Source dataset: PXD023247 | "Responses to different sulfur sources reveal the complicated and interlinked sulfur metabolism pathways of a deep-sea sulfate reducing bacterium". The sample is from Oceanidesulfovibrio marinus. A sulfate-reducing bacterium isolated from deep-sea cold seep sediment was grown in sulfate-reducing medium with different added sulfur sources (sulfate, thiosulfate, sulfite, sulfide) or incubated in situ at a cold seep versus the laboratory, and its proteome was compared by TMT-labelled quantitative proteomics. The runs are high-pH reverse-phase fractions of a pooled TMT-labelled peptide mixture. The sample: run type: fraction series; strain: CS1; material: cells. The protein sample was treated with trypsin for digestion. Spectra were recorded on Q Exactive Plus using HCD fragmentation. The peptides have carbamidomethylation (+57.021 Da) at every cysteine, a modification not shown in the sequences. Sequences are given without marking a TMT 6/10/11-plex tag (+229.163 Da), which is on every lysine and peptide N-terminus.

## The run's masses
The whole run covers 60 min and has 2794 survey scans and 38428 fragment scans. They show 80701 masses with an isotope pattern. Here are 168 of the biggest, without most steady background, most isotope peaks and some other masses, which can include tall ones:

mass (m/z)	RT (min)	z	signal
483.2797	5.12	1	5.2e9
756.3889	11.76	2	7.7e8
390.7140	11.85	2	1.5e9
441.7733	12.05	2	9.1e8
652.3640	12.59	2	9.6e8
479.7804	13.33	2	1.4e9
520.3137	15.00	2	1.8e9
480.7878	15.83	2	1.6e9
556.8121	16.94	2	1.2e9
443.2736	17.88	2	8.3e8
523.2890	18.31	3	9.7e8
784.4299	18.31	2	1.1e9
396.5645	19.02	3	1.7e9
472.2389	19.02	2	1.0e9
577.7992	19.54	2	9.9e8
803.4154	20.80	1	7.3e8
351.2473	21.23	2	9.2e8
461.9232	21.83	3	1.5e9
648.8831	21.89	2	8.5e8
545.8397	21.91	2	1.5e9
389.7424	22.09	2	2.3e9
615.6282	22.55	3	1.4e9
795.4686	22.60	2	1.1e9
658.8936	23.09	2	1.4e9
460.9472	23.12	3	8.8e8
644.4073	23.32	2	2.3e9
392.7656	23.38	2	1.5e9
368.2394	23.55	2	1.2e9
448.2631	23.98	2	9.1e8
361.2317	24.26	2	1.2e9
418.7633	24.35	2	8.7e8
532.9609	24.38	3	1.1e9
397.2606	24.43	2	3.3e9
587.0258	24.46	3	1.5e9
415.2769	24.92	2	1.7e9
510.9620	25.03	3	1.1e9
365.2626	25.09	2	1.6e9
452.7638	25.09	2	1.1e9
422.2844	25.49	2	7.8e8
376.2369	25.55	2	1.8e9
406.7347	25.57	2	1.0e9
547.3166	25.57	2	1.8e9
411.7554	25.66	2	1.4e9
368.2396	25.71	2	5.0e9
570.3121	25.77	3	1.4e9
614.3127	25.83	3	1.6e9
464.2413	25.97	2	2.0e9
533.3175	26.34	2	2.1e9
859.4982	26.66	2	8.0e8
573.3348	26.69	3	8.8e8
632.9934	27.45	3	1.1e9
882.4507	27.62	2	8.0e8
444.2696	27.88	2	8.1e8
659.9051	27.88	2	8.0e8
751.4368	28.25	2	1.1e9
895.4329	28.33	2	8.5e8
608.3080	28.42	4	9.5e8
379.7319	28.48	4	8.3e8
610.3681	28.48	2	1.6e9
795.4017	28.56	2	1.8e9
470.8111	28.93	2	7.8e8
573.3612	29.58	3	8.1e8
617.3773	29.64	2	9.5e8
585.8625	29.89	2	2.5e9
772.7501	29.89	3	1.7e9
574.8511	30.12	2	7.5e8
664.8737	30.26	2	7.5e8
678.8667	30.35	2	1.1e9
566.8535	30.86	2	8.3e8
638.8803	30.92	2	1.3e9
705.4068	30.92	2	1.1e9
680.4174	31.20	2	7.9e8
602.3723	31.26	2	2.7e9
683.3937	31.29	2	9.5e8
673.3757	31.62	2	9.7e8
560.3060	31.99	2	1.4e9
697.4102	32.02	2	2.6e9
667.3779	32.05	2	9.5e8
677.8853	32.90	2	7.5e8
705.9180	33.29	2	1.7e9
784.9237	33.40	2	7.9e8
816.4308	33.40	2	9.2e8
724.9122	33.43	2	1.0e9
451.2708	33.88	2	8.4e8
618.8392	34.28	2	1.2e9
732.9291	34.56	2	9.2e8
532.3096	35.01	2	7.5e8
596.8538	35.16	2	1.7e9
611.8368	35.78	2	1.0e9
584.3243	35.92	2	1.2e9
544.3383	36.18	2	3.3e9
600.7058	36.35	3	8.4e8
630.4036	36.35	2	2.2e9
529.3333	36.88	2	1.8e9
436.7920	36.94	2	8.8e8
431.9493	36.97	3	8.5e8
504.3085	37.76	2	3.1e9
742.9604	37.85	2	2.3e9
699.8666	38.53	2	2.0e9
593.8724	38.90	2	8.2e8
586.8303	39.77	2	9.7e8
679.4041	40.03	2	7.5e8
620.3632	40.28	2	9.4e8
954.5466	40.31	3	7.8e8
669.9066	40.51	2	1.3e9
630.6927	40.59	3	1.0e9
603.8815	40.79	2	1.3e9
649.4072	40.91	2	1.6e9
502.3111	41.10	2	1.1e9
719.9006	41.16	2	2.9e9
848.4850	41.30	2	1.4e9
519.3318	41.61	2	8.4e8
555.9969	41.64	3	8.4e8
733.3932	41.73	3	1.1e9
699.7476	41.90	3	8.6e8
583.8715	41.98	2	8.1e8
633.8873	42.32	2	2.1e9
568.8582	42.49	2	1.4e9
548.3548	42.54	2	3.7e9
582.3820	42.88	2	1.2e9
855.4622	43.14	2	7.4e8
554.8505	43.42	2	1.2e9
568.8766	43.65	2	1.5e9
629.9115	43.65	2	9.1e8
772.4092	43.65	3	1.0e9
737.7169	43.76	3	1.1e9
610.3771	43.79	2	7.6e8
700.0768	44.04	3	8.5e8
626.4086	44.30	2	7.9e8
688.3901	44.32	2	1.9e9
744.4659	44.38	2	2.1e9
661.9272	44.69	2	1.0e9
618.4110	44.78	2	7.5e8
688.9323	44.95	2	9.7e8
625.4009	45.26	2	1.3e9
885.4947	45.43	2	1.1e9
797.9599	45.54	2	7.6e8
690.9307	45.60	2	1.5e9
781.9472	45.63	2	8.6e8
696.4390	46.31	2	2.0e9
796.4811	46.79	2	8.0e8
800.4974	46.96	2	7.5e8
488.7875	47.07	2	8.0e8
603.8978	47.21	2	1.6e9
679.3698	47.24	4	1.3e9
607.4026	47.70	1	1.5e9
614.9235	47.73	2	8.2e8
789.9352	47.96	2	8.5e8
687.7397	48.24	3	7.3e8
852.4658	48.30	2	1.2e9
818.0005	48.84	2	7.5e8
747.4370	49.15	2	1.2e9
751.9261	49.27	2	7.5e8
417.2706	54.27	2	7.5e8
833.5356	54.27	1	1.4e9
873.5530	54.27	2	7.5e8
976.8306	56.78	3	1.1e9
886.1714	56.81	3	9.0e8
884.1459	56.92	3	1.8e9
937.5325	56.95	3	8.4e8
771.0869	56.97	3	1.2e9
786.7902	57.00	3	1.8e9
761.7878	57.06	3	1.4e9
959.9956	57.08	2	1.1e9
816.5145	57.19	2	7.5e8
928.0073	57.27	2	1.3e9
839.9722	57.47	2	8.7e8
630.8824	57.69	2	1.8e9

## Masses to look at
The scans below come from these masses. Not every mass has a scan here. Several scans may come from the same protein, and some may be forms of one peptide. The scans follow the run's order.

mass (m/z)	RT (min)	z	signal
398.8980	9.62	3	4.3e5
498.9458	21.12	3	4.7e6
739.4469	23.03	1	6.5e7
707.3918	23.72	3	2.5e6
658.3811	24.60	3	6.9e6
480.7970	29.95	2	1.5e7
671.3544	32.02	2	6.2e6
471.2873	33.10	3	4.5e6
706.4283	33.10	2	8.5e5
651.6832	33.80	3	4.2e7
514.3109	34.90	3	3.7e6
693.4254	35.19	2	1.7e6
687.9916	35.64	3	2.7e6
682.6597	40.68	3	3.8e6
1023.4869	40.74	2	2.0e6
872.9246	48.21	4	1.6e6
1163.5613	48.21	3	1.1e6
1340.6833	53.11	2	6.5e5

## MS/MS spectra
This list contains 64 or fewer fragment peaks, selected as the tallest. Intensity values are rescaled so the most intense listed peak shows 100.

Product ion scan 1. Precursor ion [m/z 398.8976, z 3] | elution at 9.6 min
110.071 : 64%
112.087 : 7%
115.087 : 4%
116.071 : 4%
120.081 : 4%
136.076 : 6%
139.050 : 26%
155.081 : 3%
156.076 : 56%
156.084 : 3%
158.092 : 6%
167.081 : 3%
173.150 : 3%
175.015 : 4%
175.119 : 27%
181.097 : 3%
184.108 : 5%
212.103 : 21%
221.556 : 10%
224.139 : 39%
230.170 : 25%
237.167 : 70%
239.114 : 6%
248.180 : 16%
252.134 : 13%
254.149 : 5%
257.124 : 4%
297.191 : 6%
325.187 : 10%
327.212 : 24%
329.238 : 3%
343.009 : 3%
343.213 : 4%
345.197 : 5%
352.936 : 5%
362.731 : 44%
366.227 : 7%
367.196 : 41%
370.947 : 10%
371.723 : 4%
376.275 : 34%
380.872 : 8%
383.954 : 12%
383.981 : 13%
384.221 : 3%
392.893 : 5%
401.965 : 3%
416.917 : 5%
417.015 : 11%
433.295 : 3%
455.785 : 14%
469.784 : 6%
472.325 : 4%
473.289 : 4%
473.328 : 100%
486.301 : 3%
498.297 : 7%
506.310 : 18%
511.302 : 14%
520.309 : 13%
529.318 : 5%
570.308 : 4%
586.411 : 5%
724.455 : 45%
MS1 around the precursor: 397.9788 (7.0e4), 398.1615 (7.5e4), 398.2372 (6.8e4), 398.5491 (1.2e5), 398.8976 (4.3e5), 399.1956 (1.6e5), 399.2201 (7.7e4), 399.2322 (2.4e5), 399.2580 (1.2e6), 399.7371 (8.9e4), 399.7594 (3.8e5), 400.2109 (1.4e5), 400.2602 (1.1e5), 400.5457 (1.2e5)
Putative peptide: VAERGPVTH (favoured, 75%)
Labelled peaks:
110.071 → immonium H
112.087 → immonium R-NH3
156.076 → y(1)
230.170 → tag ion
239.114 → y(2)-H2O
257.124 → y(2)
329.238 → b(1)
343.213 → b(4)^2+
371.723 → b(5)^2+
392.893 → precursor-H2O^3+
469.784 → b(7)^2+
511.302 → b(3)-H2O
520.309 → b(8)^2+
529.318 → b(3)

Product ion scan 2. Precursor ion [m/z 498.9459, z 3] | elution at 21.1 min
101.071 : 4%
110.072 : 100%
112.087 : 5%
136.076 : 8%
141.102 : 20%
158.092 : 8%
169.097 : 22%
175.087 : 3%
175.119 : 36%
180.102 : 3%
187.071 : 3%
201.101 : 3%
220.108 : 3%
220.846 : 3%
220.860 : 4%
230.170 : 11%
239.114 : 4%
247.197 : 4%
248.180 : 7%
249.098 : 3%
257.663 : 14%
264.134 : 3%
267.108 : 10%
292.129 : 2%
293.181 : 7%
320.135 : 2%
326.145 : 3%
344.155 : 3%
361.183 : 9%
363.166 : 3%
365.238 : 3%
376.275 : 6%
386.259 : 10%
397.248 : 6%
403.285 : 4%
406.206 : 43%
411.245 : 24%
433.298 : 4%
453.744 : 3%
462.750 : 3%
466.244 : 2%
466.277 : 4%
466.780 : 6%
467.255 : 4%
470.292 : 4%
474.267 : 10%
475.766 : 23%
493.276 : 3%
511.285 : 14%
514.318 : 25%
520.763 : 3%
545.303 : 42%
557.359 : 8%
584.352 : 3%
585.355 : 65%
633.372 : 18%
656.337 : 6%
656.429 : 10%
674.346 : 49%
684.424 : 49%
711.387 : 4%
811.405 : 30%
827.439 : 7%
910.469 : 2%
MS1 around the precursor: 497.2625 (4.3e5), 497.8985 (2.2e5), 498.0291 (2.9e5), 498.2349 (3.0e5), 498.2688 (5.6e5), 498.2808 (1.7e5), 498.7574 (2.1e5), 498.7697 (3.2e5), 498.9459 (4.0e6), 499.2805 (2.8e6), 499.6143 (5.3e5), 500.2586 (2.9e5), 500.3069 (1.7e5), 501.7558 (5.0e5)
Putative peptide: GVQAVHEALGER (secure, 99%)
Labelled peaks:
101.071 → immonium Q
110.072 → immonium H
112.087 → immonium R-NH3
158.092 → y(1)-NH3
175.119 → y(1)
187.071 → internal-GE
230.170 → tag ion
239.114 → internal-HE-CO
249.098 → internal-HE-H2O
267.108 → internal-HE
344.155 → y(3)-NH3
361.183 → y(3)
386.259 → b(2)
406.206 → y(7)^2+
411.245 → b(6)^2+
467.255 → b(7)-NH3^2+
474.267 → y(4)
475.766 → b(7)^2+
511.285 → b(8)^2+
514.318 → b(3)
545.303 → y(5)
557.359 → a(4)
585.355 → b(4)
656.337 → y(6)-H2O
656.429 → a(5)
674.346 → y(6)
684.424 → b(5)
811.405 → y(7)
910.469 → y(8)

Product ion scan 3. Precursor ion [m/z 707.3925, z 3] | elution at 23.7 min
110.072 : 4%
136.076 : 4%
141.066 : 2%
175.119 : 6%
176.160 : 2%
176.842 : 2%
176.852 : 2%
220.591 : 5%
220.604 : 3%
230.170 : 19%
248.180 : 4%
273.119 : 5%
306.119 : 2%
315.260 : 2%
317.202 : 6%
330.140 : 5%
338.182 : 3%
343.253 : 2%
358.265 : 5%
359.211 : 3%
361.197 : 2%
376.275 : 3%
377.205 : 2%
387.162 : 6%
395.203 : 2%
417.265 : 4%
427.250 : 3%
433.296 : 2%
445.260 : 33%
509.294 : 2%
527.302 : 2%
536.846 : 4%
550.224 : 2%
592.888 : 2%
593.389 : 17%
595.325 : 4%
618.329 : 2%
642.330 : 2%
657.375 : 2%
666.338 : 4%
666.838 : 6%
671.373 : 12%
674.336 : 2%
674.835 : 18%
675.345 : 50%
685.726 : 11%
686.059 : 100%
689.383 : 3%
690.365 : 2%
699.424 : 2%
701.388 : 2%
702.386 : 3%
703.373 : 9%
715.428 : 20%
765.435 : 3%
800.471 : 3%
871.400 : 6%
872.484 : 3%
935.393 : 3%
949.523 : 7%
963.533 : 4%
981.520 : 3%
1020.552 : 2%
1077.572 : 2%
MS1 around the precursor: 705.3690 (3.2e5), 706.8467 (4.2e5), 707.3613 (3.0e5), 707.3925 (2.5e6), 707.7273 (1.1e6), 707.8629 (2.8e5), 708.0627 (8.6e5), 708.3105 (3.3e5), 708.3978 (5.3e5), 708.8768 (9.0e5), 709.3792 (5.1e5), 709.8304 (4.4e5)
Putative peptide: M[+15.9949]VDDNDLKPGGAGK (secure, 99%)
Labelled peaks:
230.170 → tag ion
358.265 → y(1)-H2O
376.275 → y(1)
377.205 → b(1)
433.296 → y(2)
527.302 → b(3)-CH4SO
536.846 → y(7)^2+
593.389 → y(8)^2+
642.330 → b(4)-CH4SO
686.059 → precursor-CH4SO^3+
701.388 → precursor-H2O^3+
703.373 → b(8)^2+
715.428 → y(6)
765.435 → y(11)^2+
871.400 → b(6)-CH4SO
872.484 → y(13)^2+
935.393 → b(6)

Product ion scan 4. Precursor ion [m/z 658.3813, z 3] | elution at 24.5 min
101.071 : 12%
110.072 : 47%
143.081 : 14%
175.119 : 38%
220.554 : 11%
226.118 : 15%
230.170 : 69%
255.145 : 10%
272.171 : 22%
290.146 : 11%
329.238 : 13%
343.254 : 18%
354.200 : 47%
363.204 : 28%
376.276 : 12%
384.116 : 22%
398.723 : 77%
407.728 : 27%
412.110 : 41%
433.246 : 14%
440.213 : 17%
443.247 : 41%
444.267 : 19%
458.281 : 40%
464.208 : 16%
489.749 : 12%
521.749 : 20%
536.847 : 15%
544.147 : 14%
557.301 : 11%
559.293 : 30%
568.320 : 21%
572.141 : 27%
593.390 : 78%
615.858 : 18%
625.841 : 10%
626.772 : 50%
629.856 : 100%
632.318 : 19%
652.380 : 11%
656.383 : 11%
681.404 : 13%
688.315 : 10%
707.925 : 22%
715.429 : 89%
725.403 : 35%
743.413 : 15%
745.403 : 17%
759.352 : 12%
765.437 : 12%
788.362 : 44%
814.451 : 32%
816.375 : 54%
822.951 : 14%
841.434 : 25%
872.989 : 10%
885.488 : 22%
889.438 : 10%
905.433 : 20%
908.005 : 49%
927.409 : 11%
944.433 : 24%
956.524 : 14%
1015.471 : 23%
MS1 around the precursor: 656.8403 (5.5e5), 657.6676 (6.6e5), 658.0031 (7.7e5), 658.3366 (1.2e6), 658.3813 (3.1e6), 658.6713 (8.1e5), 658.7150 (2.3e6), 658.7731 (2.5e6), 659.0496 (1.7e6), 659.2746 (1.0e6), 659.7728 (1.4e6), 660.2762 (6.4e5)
Against scan 3, the neutral mass is about 147.03 Da lighter. Recurring here: scan 3's y(1), y(6), y(7)^2+, y(8)^2+ and y(11)^2+. Moved by the same mass, divided by the ion's charge: that scan's b(6) to 788.362 (b(5) here), b(8)^2+ to 629.856 (b(7)^2+ here).
Putative peptide: VDDNDLKPGGAGK (secure, 99%)
Labelled peaks:
230.170 → tag ion
329.238 → b(1)
376.276 → y(1)
444.267 → b(2)
536.847 → y(7)^2+
559.293 → b(3)
593.390 → y(8)^2+
629.856 → b(7)^2+
652.380 → precursor-H2O^3+
707.925 → y(10)^2+
715.429 → y(6)
765.437 → y(11)^2+
788.362 → b(5)
822.951 → y(12)^2+

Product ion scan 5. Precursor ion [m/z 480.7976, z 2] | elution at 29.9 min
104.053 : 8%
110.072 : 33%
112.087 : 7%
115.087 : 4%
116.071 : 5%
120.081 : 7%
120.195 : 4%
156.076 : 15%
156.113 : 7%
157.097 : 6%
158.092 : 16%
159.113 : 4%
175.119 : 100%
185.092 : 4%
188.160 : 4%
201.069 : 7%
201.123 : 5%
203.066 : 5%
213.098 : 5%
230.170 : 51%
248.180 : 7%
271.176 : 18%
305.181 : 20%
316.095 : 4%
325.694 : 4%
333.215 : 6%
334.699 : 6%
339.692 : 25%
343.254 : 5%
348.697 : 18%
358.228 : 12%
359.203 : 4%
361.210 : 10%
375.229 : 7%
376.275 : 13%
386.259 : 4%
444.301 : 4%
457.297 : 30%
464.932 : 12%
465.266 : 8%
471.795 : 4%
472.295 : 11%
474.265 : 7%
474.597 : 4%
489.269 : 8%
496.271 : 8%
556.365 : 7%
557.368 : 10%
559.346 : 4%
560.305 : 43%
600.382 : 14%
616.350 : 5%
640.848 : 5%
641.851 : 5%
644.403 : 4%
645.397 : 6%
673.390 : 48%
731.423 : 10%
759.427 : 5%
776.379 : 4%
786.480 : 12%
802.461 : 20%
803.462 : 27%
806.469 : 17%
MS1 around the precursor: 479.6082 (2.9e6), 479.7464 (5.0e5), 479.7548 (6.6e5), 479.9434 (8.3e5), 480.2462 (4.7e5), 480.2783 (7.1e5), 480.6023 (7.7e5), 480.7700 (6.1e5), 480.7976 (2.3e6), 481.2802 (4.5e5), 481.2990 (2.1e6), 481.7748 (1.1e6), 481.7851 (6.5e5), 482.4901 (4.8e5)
Putative peptide: not identified

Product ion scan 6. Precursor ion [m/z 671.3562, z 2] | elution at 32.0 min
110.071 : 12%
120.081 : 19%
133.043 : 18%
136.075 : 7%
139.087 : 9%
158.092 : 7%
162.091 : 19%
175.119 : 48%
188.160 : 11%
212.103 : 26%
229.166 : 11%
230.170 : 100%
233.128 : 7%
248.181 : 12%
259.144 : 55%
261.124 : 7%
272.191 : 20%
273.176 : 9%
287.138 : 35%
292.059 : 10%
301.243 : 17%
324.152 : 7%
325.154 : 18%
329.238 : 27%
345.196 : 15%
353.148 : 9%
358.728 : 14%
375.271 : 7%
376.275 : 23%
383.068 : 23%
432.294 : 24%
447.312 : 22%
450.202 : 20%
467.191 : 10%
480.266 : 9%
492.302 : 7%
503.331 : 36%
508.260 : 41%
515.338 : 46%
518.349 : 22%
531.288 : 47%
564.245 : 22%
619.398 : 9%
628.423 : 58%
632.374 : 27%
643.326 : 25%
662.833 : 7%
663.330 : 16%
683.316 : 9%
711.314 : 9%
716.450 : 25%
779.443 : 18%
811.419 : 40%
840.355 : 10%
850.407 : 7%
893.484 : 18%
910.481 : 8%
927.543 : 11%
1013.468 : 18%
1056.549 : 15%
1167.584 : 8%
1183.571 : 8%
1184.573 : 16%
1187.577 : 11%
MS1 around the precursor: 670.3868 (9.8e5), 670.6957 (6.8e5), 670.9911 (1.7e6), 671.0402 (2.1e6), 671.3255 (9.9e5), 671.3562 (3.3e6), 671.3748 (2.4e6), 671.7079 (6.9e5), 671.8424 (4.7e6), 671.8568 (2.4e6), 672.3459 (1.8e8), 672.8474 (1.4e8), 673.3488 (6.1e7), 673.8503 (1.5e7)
Putative peptide: VYGFDVQER (secure, 99%)
Labelled peaks:
120.081 → immonium F
136.075 → immonium Y
158.092 → y(1)-NH3
175.119 → y(1)
230.170 → tag ion
287.138 → y(2)-NH3
301.243 → a(1)
329.238 → b(1)
492.302 → b(2)
531.288 → y(4)
811.419 → b(5)
850.407 → y(7)
910.481 → b(6)
1013.468 → y(8)
1167.584 → b(8)

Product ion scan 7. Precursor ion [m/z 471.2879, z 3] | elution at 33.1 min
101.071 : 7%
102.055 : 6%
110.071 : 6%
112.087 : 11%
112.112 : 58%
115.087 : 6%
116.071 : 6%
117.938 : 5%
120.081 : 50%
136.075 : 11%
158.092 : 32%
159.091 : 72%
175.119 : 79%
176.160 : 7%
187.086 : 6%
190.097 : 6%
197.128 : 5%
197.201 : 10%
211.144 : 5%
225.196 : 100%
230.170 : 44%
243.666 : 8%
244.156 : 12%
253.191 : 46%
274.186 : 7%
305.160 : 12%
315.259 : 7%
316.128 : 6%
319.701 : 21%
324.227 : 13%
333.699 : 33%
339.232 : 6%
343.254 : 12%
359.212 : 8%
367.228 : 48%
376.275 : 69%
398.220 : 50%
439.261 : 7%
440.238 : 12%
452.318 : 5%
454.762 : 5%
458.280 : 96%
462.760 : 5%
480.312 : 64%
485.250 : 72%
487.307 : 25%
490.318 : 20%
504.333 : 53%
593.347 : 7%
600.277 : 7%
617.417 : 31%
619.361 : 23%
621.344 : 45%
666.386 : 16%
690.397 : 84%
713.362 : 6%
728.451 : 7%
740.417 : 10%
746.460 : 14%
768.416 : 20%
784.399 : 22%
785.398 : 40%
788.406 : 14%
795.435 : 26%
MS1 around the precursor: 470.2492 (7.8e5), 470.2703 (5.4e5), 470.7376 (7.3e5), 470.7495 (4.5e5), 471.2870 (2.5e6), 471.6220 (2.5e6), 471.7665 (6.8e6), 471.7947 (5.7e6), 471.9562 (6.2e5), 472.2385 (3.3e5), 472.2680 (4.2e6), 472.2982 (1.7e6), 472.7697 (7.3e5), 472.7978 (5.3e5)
Putative peptide: HLWELQK (secure, 99%)
Labelled peaks:
101.071 → immonium Q
102.055 → immonium E
110.071 → immonium H
159.091 → immonium W
230.170 → tag ion
244.156 → y(2)-NH3^2+
333.699 → b(3)^2+
339.232 → a(1)
367.228 → b(1)
376.275 → y(1)
398.220 → b(4)^2+
452.318 → a(2)
454.762 → b(5)^2+
480.312 → b(2)
487.307 → y(2)-NH3
504.333 → y(2)
617.417 → y(3)
666.386 → b(3)
728.451 → y(4)-H2O
746.460 → y(4)
795.435 → b(4)

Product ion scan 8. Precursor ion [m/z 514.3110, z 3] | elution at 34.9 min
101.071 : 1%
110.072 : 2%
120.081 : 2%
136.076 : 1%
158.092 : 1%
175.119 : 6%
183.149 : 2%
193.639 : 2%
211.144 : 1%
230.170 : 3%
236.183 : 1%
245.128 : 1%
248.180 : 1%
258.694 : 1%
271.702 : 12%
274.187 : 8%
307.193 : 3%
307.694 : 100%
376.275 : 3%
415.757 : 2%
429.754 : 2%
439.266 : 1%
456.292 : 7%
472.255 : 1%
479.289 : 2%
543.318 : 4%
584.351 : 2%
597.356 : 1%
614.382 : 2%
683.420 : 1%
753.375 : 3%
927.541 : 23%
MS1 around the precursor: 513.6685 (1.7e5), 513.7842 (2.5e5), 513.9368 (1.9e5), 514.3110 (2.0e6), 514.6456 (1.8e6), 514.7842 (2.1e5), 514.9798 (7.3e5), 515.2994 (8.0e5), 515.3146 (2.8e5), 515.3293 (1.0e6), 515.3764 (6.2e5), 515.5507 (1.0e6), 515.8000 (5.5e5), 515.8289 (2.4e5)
Putative peptide: RLDPFVQPIAR (secure, 99%)
Labelled peaks:
101.071 → immonium Q
120.081 → immonium F
158.092 → y(1)-NH3
175.119 → y(1)
183.149 → internal-PI-CO
193.639 → b(1)^2+
211.144 → internal-PI
230.170 → tag ion
245.128 → internal-PF
307.694 → b(3)^2+
429.754 → b(5)^2+
439.266 → y(4)-NH3
456.292 → y(4)
472.255 → internal-PFVQ
479.289 → b(6)^2+
543.318 → b(7)^2+
584.351 → y(5)
597.356 → b(3)-NH3
614.382 → b(3)
683.420 → y(6)
927.541 → y(8)

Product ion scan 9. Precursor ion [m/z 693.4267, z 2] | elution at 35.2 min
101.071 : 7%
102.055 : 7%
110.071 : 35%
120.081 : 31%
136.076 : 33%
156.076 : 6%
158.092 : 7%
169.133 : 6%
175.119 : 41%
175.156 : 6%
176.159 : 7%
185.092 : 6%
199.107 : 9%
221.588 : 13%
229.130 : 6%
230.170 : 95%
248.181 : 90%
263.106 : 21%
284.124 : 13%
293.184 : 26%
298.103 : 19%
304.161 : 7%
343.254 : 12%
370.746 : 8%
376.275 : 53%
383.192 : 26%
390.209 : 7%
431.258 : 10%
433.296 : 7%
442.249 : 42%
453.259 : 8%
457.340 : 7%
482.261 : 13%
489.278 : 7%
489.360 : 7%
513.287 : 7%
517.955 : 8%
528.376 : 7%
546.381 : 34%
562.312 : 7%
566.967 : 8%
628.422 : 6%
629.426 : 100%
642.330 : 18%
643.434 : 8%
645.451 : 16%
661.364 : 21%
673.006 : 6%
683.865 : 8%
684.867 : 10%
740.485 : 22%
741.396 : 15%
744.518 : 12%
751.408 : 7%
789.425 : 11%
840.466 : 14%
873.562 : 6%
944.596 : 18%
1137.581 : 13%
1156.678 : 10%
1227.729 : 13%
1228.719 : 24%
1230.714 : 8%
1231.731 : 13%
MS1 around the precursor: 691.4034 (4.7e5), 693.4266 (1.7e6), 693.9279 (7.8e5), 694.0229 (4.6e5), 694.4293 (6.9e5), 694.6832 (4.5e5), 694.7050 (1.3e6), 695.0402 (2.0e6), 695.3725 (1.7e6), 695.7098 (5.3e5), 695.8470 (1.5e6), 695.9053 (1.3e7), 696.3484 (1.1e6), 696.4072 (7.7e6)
Putative peptide: PDAEVVGLK (secure, 99%)
Labelled peaks:
102.055 → immonium E
230.170 → tag ion
376.275 → y(1)
442.249 → b(2)
489.360 → y(2)
513.287 → b(3)
546.381 → y(3)
628.422 → y(4)-NH3
642.330 → b(4)
645.451 → y(4)
741.396 → b(5)
744.518 → y(5)
840.466 → b(6)
873.562 → y(6)
944.596 → y(7)

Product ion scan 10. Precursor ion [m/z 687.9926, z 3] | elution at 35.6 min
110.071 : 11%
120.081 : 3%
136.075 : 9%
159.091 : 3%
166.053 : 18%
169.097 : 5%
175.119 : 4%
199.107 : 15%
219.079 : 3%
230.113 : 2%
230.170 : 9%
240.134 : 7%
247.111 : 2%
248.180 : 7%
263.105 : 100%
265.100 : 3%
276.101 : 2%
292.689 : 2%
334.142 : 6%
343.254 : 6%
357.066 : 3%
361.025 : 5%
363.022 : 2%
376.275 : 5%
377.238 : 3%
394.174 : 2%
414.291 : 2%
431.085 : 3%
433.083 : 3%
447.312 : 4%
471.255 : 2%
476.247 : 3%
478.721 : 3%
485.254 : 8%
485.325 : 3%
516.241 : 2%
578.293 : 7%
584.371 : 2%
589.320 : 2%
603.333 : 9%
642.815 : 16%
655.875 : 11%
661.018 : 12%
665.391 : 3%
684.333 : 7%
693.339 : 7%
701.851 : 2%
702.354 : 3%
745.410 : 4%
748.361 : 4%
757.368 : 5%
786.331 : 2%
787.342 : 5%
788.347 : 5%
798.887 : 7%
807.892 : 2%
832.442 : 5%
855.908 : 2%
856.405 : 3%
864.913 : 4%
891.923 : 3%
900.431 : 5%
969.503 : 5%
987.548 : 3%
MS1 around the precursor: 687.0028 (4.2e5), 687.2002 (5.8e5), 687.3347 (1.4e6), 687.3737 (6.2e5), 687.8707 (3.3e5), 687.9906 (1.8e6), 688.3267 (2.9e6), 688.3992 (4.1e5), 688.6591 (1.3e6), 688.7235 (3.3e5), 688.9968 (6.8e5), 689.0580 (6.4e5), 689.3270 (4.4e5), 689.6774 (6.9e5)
Putative peptide: LAAMESHWETQTNAPM[+15.9949] (secure, 99%)
Labelled peaks:
110.071 → immonium H
159.091 → immonium W
166.053 → y(1)
169.097 → internal-AP
199.107 → y(2)-CH4SO
230.113 → internal-TQ
230.170 → tag ion
263.105 → y(2)
334.142 → y(3)
343.254 → b(1)
414.291 → b(2)
476.247 → b(7)-H2O^2+
485.254 → b(7)^2+
485.325 → b(3)
578.293 → b(8)^2+
642.815 → b(9)^2+
684.333 → b(10)-H2O^2+
693.339 → b(10)^2+
745.410 → b(5)
748.361 → b(11)-H2O^2+
757.368 → b(11)^2+
798.887 → b(12)-H2O^2+
807.892 → b(12)^2+
832.442 → b(6)
855.908 → b(13)-H2O^2+
856.405 → b(13)-NH3^2+
864.913 → b(13)^2+
891.923 → b(14)-NH3^2+
900.431 → b(14)^2+
969.503 → b(7)

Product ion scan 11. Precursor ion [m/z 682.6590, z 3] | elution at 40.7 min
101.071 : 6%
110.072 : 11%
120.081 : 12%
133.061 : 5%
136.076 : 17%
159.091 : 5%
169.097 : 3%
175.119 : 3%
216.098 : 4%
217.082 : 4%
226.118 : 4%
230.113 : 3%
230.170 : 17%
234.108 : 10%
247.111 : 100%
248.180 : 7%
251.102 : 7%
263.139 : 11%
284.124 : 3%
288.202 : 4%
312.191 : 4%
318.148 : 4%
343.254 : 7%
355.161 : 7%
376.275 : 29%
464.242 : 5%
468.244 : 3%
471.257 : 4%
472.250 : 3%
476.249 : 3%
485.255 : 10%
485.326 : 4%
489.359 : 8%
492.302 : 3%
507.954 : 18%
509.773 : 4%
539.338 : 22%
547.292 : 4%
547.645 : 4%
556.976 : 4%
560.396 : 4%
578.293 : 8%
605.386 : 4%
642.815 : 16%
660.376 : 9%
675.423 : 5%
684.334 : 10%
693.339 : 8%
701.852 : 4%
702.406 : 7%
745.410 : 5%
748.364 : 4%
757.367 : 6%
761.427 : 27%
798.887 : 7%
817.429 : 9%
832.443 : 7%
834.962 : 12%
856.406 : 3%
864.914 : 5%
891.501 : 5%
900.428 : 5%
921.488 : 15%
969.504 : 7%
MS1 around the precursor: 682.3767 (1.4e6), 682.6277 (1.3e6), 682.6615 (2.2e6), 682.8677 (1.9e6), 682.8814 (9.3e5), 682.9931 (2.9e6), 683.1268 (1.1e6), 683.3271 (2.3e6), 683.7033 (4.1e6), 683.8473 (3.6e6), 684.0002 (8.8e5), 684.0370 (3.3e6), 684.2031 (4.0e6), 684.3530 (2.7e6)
Compared with scan 10, the neutral mass is about 16.00 Da lighter. The peaks in common include scan 10's b(7), b(7)^2+, b(8)^2+, b(9)^2+, b(10)^2+, b(11)^2+, b(13)^2+ and b(14)^2+. Shifted by that mass: that scan's y(2) to 247.111, y(3) to 318.148.
Putative peptide: LAAMESHWETQTNAPM (secure, 99%)
Labelled peaks:
101.071 → immonium Q
110.072 → immonium H
159.091 → immonium W
169.097 → internal-AP
216.098 → internal-TN
217.082 → internal-ES
230.113 → internal-TQ
230.170 → tag ion
247.111 → y(2)
318.148 → y(3)
343.254 → b(1)
476.249 → b(7)-H2O^2+
485.255 → b(7)^2+
485.326 → b(3)
578.293 → b(8)^2+
642.815 → b(9)^2+
684.334 → b(10)-H2O^2+
693.339 → b(10)^2+
745.410 → b(5)
748.364 → b(11)-H2O^2+
757.367 → b(11)^2+
798.887 → b(12)-H2O^2+
832.443 → b(6)
856.406 → b(13)-NH3^2+
864.914 → b(13)^2+
900.428 → b(14)^2+
969.504 → b(7)

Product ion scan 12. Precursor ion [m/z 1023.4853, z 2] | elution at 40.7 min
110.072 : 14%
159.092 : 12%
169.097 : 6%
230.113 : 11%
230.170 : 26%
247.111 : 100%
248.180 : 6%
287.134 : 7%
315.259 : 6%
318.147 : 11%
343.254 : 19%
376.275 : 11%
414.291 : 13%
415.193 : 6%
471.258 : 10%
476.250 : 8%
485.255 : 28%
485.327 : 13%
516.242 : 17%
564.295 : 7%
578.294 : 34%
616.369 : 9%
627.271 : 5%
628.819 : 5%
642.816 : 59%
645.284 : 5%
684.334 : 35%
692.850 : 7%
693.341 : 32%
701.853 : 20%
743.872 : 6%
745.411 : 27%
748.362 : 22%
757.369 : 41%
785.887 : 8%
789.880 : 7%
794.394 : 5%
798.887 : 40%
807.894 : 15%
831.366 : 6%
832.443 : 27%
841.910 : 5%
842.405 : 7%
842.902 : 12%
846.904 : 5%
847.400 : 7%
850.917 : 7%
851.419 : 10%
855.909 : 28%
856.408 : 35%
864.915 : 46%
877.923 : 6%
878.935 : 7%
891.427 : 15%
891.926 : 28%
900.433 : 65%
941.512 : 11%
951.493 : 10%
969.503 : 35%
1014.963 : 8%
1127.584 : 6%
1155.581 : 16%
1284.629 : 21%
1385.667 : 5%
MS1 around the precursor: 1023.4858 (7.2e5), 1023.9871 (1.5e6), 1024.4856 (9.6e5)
The same neutral mass as scan 11, in a different charge state and at about the same time. The peaks in common include scan 11's b(8)^2+, b(9)^2+, b(10)^2+, b(11)^2+, b(13)^2+, b(14)^2+, y(2) and y(3).
Putative peptide: LAAMESHWETQTNAPM (secure, 99%)
Labelled peaks:
110.072 → immonium H
159.092 → immonium W
169.097 → internal-AP
230.113 → internal-TQ
230.170 → tag ion
247.111 → y(2)
287.134 → internal-TNA
315.259 → a(1)
318.147 → y(3)
343.254 → b(1)
414.291 → b(2)
415.193 → internal-QTNA
485.327 → b(3)
578.294 → b(8)^2+
616.369 → b(4)
642.816 → b(9)^2+
684.334 → b(10)-H2O^2+
693.341 → b(10)^2+
745.411 → b(5)
748.362 → b(11)-H2O^2+
757.369 → b(11)^2+
798.887 → b(12)-H2O^2+
807.894 → b(12)^2+
832.443 → b(6)
855.909 → b(13)-H2O^2+
856.408 → b(13)-NH3^2+
864.915 → b(13)^2+
891.427 → b(14)-H2O^2+
891.926 → b(14)-NH3^2+
900.433 → b(14)^2+
941.512 → a(7)
951.493 → b(7)-H2O
969.503 → b(7)
1014.963 → precursor-NH3^2+
1127.584 → a(8)
1155.581 → b(8)
1284.629 → b(9)
1385.667 → b(10)

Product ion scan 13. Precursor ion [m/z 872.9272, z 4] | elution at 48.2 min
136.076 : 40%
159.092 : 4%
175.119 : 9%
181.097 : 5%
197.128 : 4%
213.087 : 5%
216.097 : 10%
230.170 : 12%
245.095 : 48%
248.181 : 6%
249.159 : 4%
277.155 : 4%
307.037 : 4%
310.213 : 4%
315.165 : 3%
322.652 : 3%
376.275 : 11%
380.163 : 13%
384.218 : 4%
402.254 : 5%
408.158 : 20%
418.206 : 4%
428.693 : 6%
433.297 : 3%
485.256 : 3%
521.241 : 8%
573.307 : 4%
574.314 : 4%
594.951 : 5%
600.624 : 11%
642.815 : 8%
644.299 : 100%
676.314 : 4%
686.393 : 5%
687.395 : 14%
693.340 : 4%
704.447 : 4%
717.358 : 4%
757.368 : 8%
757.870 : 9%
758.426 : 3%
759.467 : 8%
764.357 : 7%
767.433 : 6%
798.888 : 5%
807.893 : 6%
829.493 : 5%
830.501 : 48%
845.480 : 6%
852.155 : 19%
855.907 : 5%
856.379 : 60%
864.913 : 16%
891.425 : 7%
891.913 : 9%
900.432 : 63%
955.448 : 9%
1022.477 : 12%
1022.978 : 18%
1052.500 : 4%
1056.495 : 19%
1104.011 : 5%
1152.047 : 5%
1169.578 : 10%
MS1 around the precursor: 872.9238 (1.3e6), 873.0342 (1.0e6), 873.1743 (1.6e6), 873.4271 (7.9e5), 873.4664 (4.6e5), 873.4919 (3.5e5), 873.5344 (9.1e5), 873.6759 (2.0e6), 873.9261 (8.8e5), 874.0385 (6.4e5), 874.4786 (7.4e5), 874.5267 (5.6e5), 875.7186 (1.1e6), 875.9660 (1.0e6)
Compared with scan 10, the neutral mass is about 1426.72 Da heavier. Shared peaks include scan 10's b(7)^2+, b(9)^2+, b(10)^2+, b(11)^2+, b(12)^2+, b(13)^2+ and b(14)^2+.
Putative peptide: LAAMESHWETQTNAPM[+15.9949]YLITVPDPENER (secure, 99%)
Labelled peaks:
136.076 → immonium Y
159.092 → immonium W
175.119 → y(1)
197.128 → internal-VP
213.087 → internal-PD
216.097 → internal-TN
230.170 → tag ion
245.095 → internal-PM[+15.9949]
249.159 → internal-YL-CO
277.155 → internal-YL
322.652 → y(5)^2+
380.163 → y(6)^2+
408.158 → internal-PM[+15.9949]Y
418.206 → y(3)
428.693 → y(7)^2+
485.256 → b(7)^2+
521.241 → internal-PM[+15.9949]YL
642.815 → b(9)^2+
644.299 → y(5)
693.340 → b(10)^2+
757.368 → b(11)^2+
757.870 → b(11)^2+ isotope
798.888 → b(12)-H2O^2+
807.893 → b(12)^2+
855.907 → b(13)-H2O^2+
856.379 → y(7)
864.913 → b(13)^2+
891.425 → b(14)-H2O^2+
891.913 → b(14)-NH3^2+
900.432 → b(14)^2+
955.448 → y(8)
1022.477 → b(16)^2+
1022.978 → b(16)^2+ isotope
1052.500 → y(18)^2+
1056.495 → y(9)
1104.011 → b(17)^2+
1152.047 → b(18)-NH3^2+
1169.578 → y(10)

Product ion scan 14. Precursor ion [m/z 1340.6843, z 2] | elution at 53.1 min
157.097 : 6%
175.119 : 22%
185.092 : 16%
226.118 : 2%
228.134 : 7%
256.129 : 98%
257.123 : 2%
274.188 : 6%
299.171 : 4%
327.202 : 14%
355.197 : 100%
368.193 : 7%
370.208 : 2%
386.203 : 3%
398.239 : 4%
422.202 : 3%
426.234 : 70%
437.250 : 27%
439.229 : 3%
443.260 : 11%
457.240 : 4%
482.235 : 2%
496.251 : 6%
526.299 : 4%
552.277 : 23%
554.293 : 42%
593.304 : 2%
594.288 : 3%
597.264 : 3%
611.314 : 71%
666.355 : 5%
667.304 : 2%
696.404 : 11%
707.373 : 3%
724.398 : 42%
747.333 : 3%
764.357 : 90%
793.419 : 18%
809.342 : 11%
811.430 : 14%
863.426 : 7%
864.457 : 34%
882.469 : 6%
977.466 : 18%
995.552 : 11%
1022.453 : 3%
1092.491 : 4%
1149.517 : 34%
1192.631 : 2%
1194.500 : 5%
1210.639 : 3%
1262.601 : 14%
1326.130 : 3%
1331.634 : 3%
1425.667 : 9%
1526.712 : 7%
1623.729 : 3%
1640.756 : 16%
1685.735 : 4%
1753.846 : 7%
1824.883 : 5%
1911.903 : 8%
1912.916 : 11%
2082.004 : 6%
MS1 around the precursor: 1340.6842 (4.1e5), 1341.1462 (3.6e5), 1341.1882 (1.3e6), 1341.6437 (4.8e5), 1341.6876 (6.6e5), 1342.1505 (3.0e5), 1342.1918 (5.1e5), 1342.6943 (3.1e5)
Putative peptide: not identified

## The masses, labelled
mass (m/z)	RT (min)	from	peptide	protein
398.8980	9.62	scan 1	VAERGPVTH (uncertain)	Cytochrome ubiquinol oxidase subunit I (A0ABX6NGE3), if the peptide is right
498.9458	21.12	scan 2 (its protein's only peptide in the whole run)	GVQAVHEALGER	Alanine racemase N-terminal domain-containing protein (A0A6P1ZMD6) (rests on one peptide)
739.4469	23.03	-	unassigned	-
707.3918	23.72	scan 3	M[+15.9949]VDDNDLKPGGAGK	Uncharacterized protein (A0A6P1ZC10)
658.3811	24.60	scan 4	VDDNDLKPGGAGK	Uncharacterized protein (A0A6P1ZC10)
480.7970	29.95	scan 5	unassigned	-
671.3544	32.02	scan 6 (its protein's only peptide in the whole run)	VYGFDVQER	Methyltransferase domain-containing protein (A0ABX6NK56) (rests on one peptide)
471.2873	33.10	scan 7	HLWELQK	Uncharacterized protein (A0A6P1ZC10)
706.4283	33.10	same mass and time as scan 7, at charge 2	HLWELQK	Uncharacterized protein (A0A6P1ZC10)
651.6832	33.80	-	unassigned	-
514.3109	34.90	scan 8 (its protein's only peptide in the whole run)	RLDPFVQPIAR	Polyprenyl synthetase family protein (A0ABX6NFB4) (rests on one peptide)
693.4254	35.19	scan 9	PDAEVVGLK	Cytochrome ubiquinol oxidase subunit I (A0ABX6NGE3)
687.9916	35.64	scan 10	LAAMESHWETQTNAPM[+15.9949]	Cytochrome ubiquinol oxidase subunit I (A0ABX6NGE3)
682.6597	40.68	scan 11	LAAMESHWETQTNAPM	Cytochrome ubiquinol oxidase subunit I (A0ABX6NGE3)
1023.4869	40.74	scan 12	LAAMESHWETQTNAPM	Cytochrome ubiquinol oxidase subunit I (A0ABX6NGE3)
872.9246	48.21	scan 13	LAAMESHWETQTNAPM[+15.9949]YLITVPDPENER	Cytochrome ubiquinol oxidase subunit I (A0ABX6NGE3)
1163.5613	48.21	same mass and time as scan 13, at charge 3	LAAMESHWETQTNAPM[+15.9949]YLITVPDPENER	Cytochrome ubiquinol oxidase subunit I (A0ABX6NGE3)
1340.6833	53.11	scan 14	unassigned	-

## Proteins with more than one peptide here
- Scans 3, 4 and 7: 3 peptides of Uncharacterized protein (DQK91_17200, A0A6P1ZC10). These scans cover residues 1-14 and 102-108 of its 328 residues.
- Scans 9, 10, 11, 12 and 13: 3 peptides of Cytochrome ubiquinol oxidase subunit I (E8L03_10240, A0ABX6NGE3). These scans cover residues 250-277 and 297-305 of its 434 residues. Scan 1 may belong here too.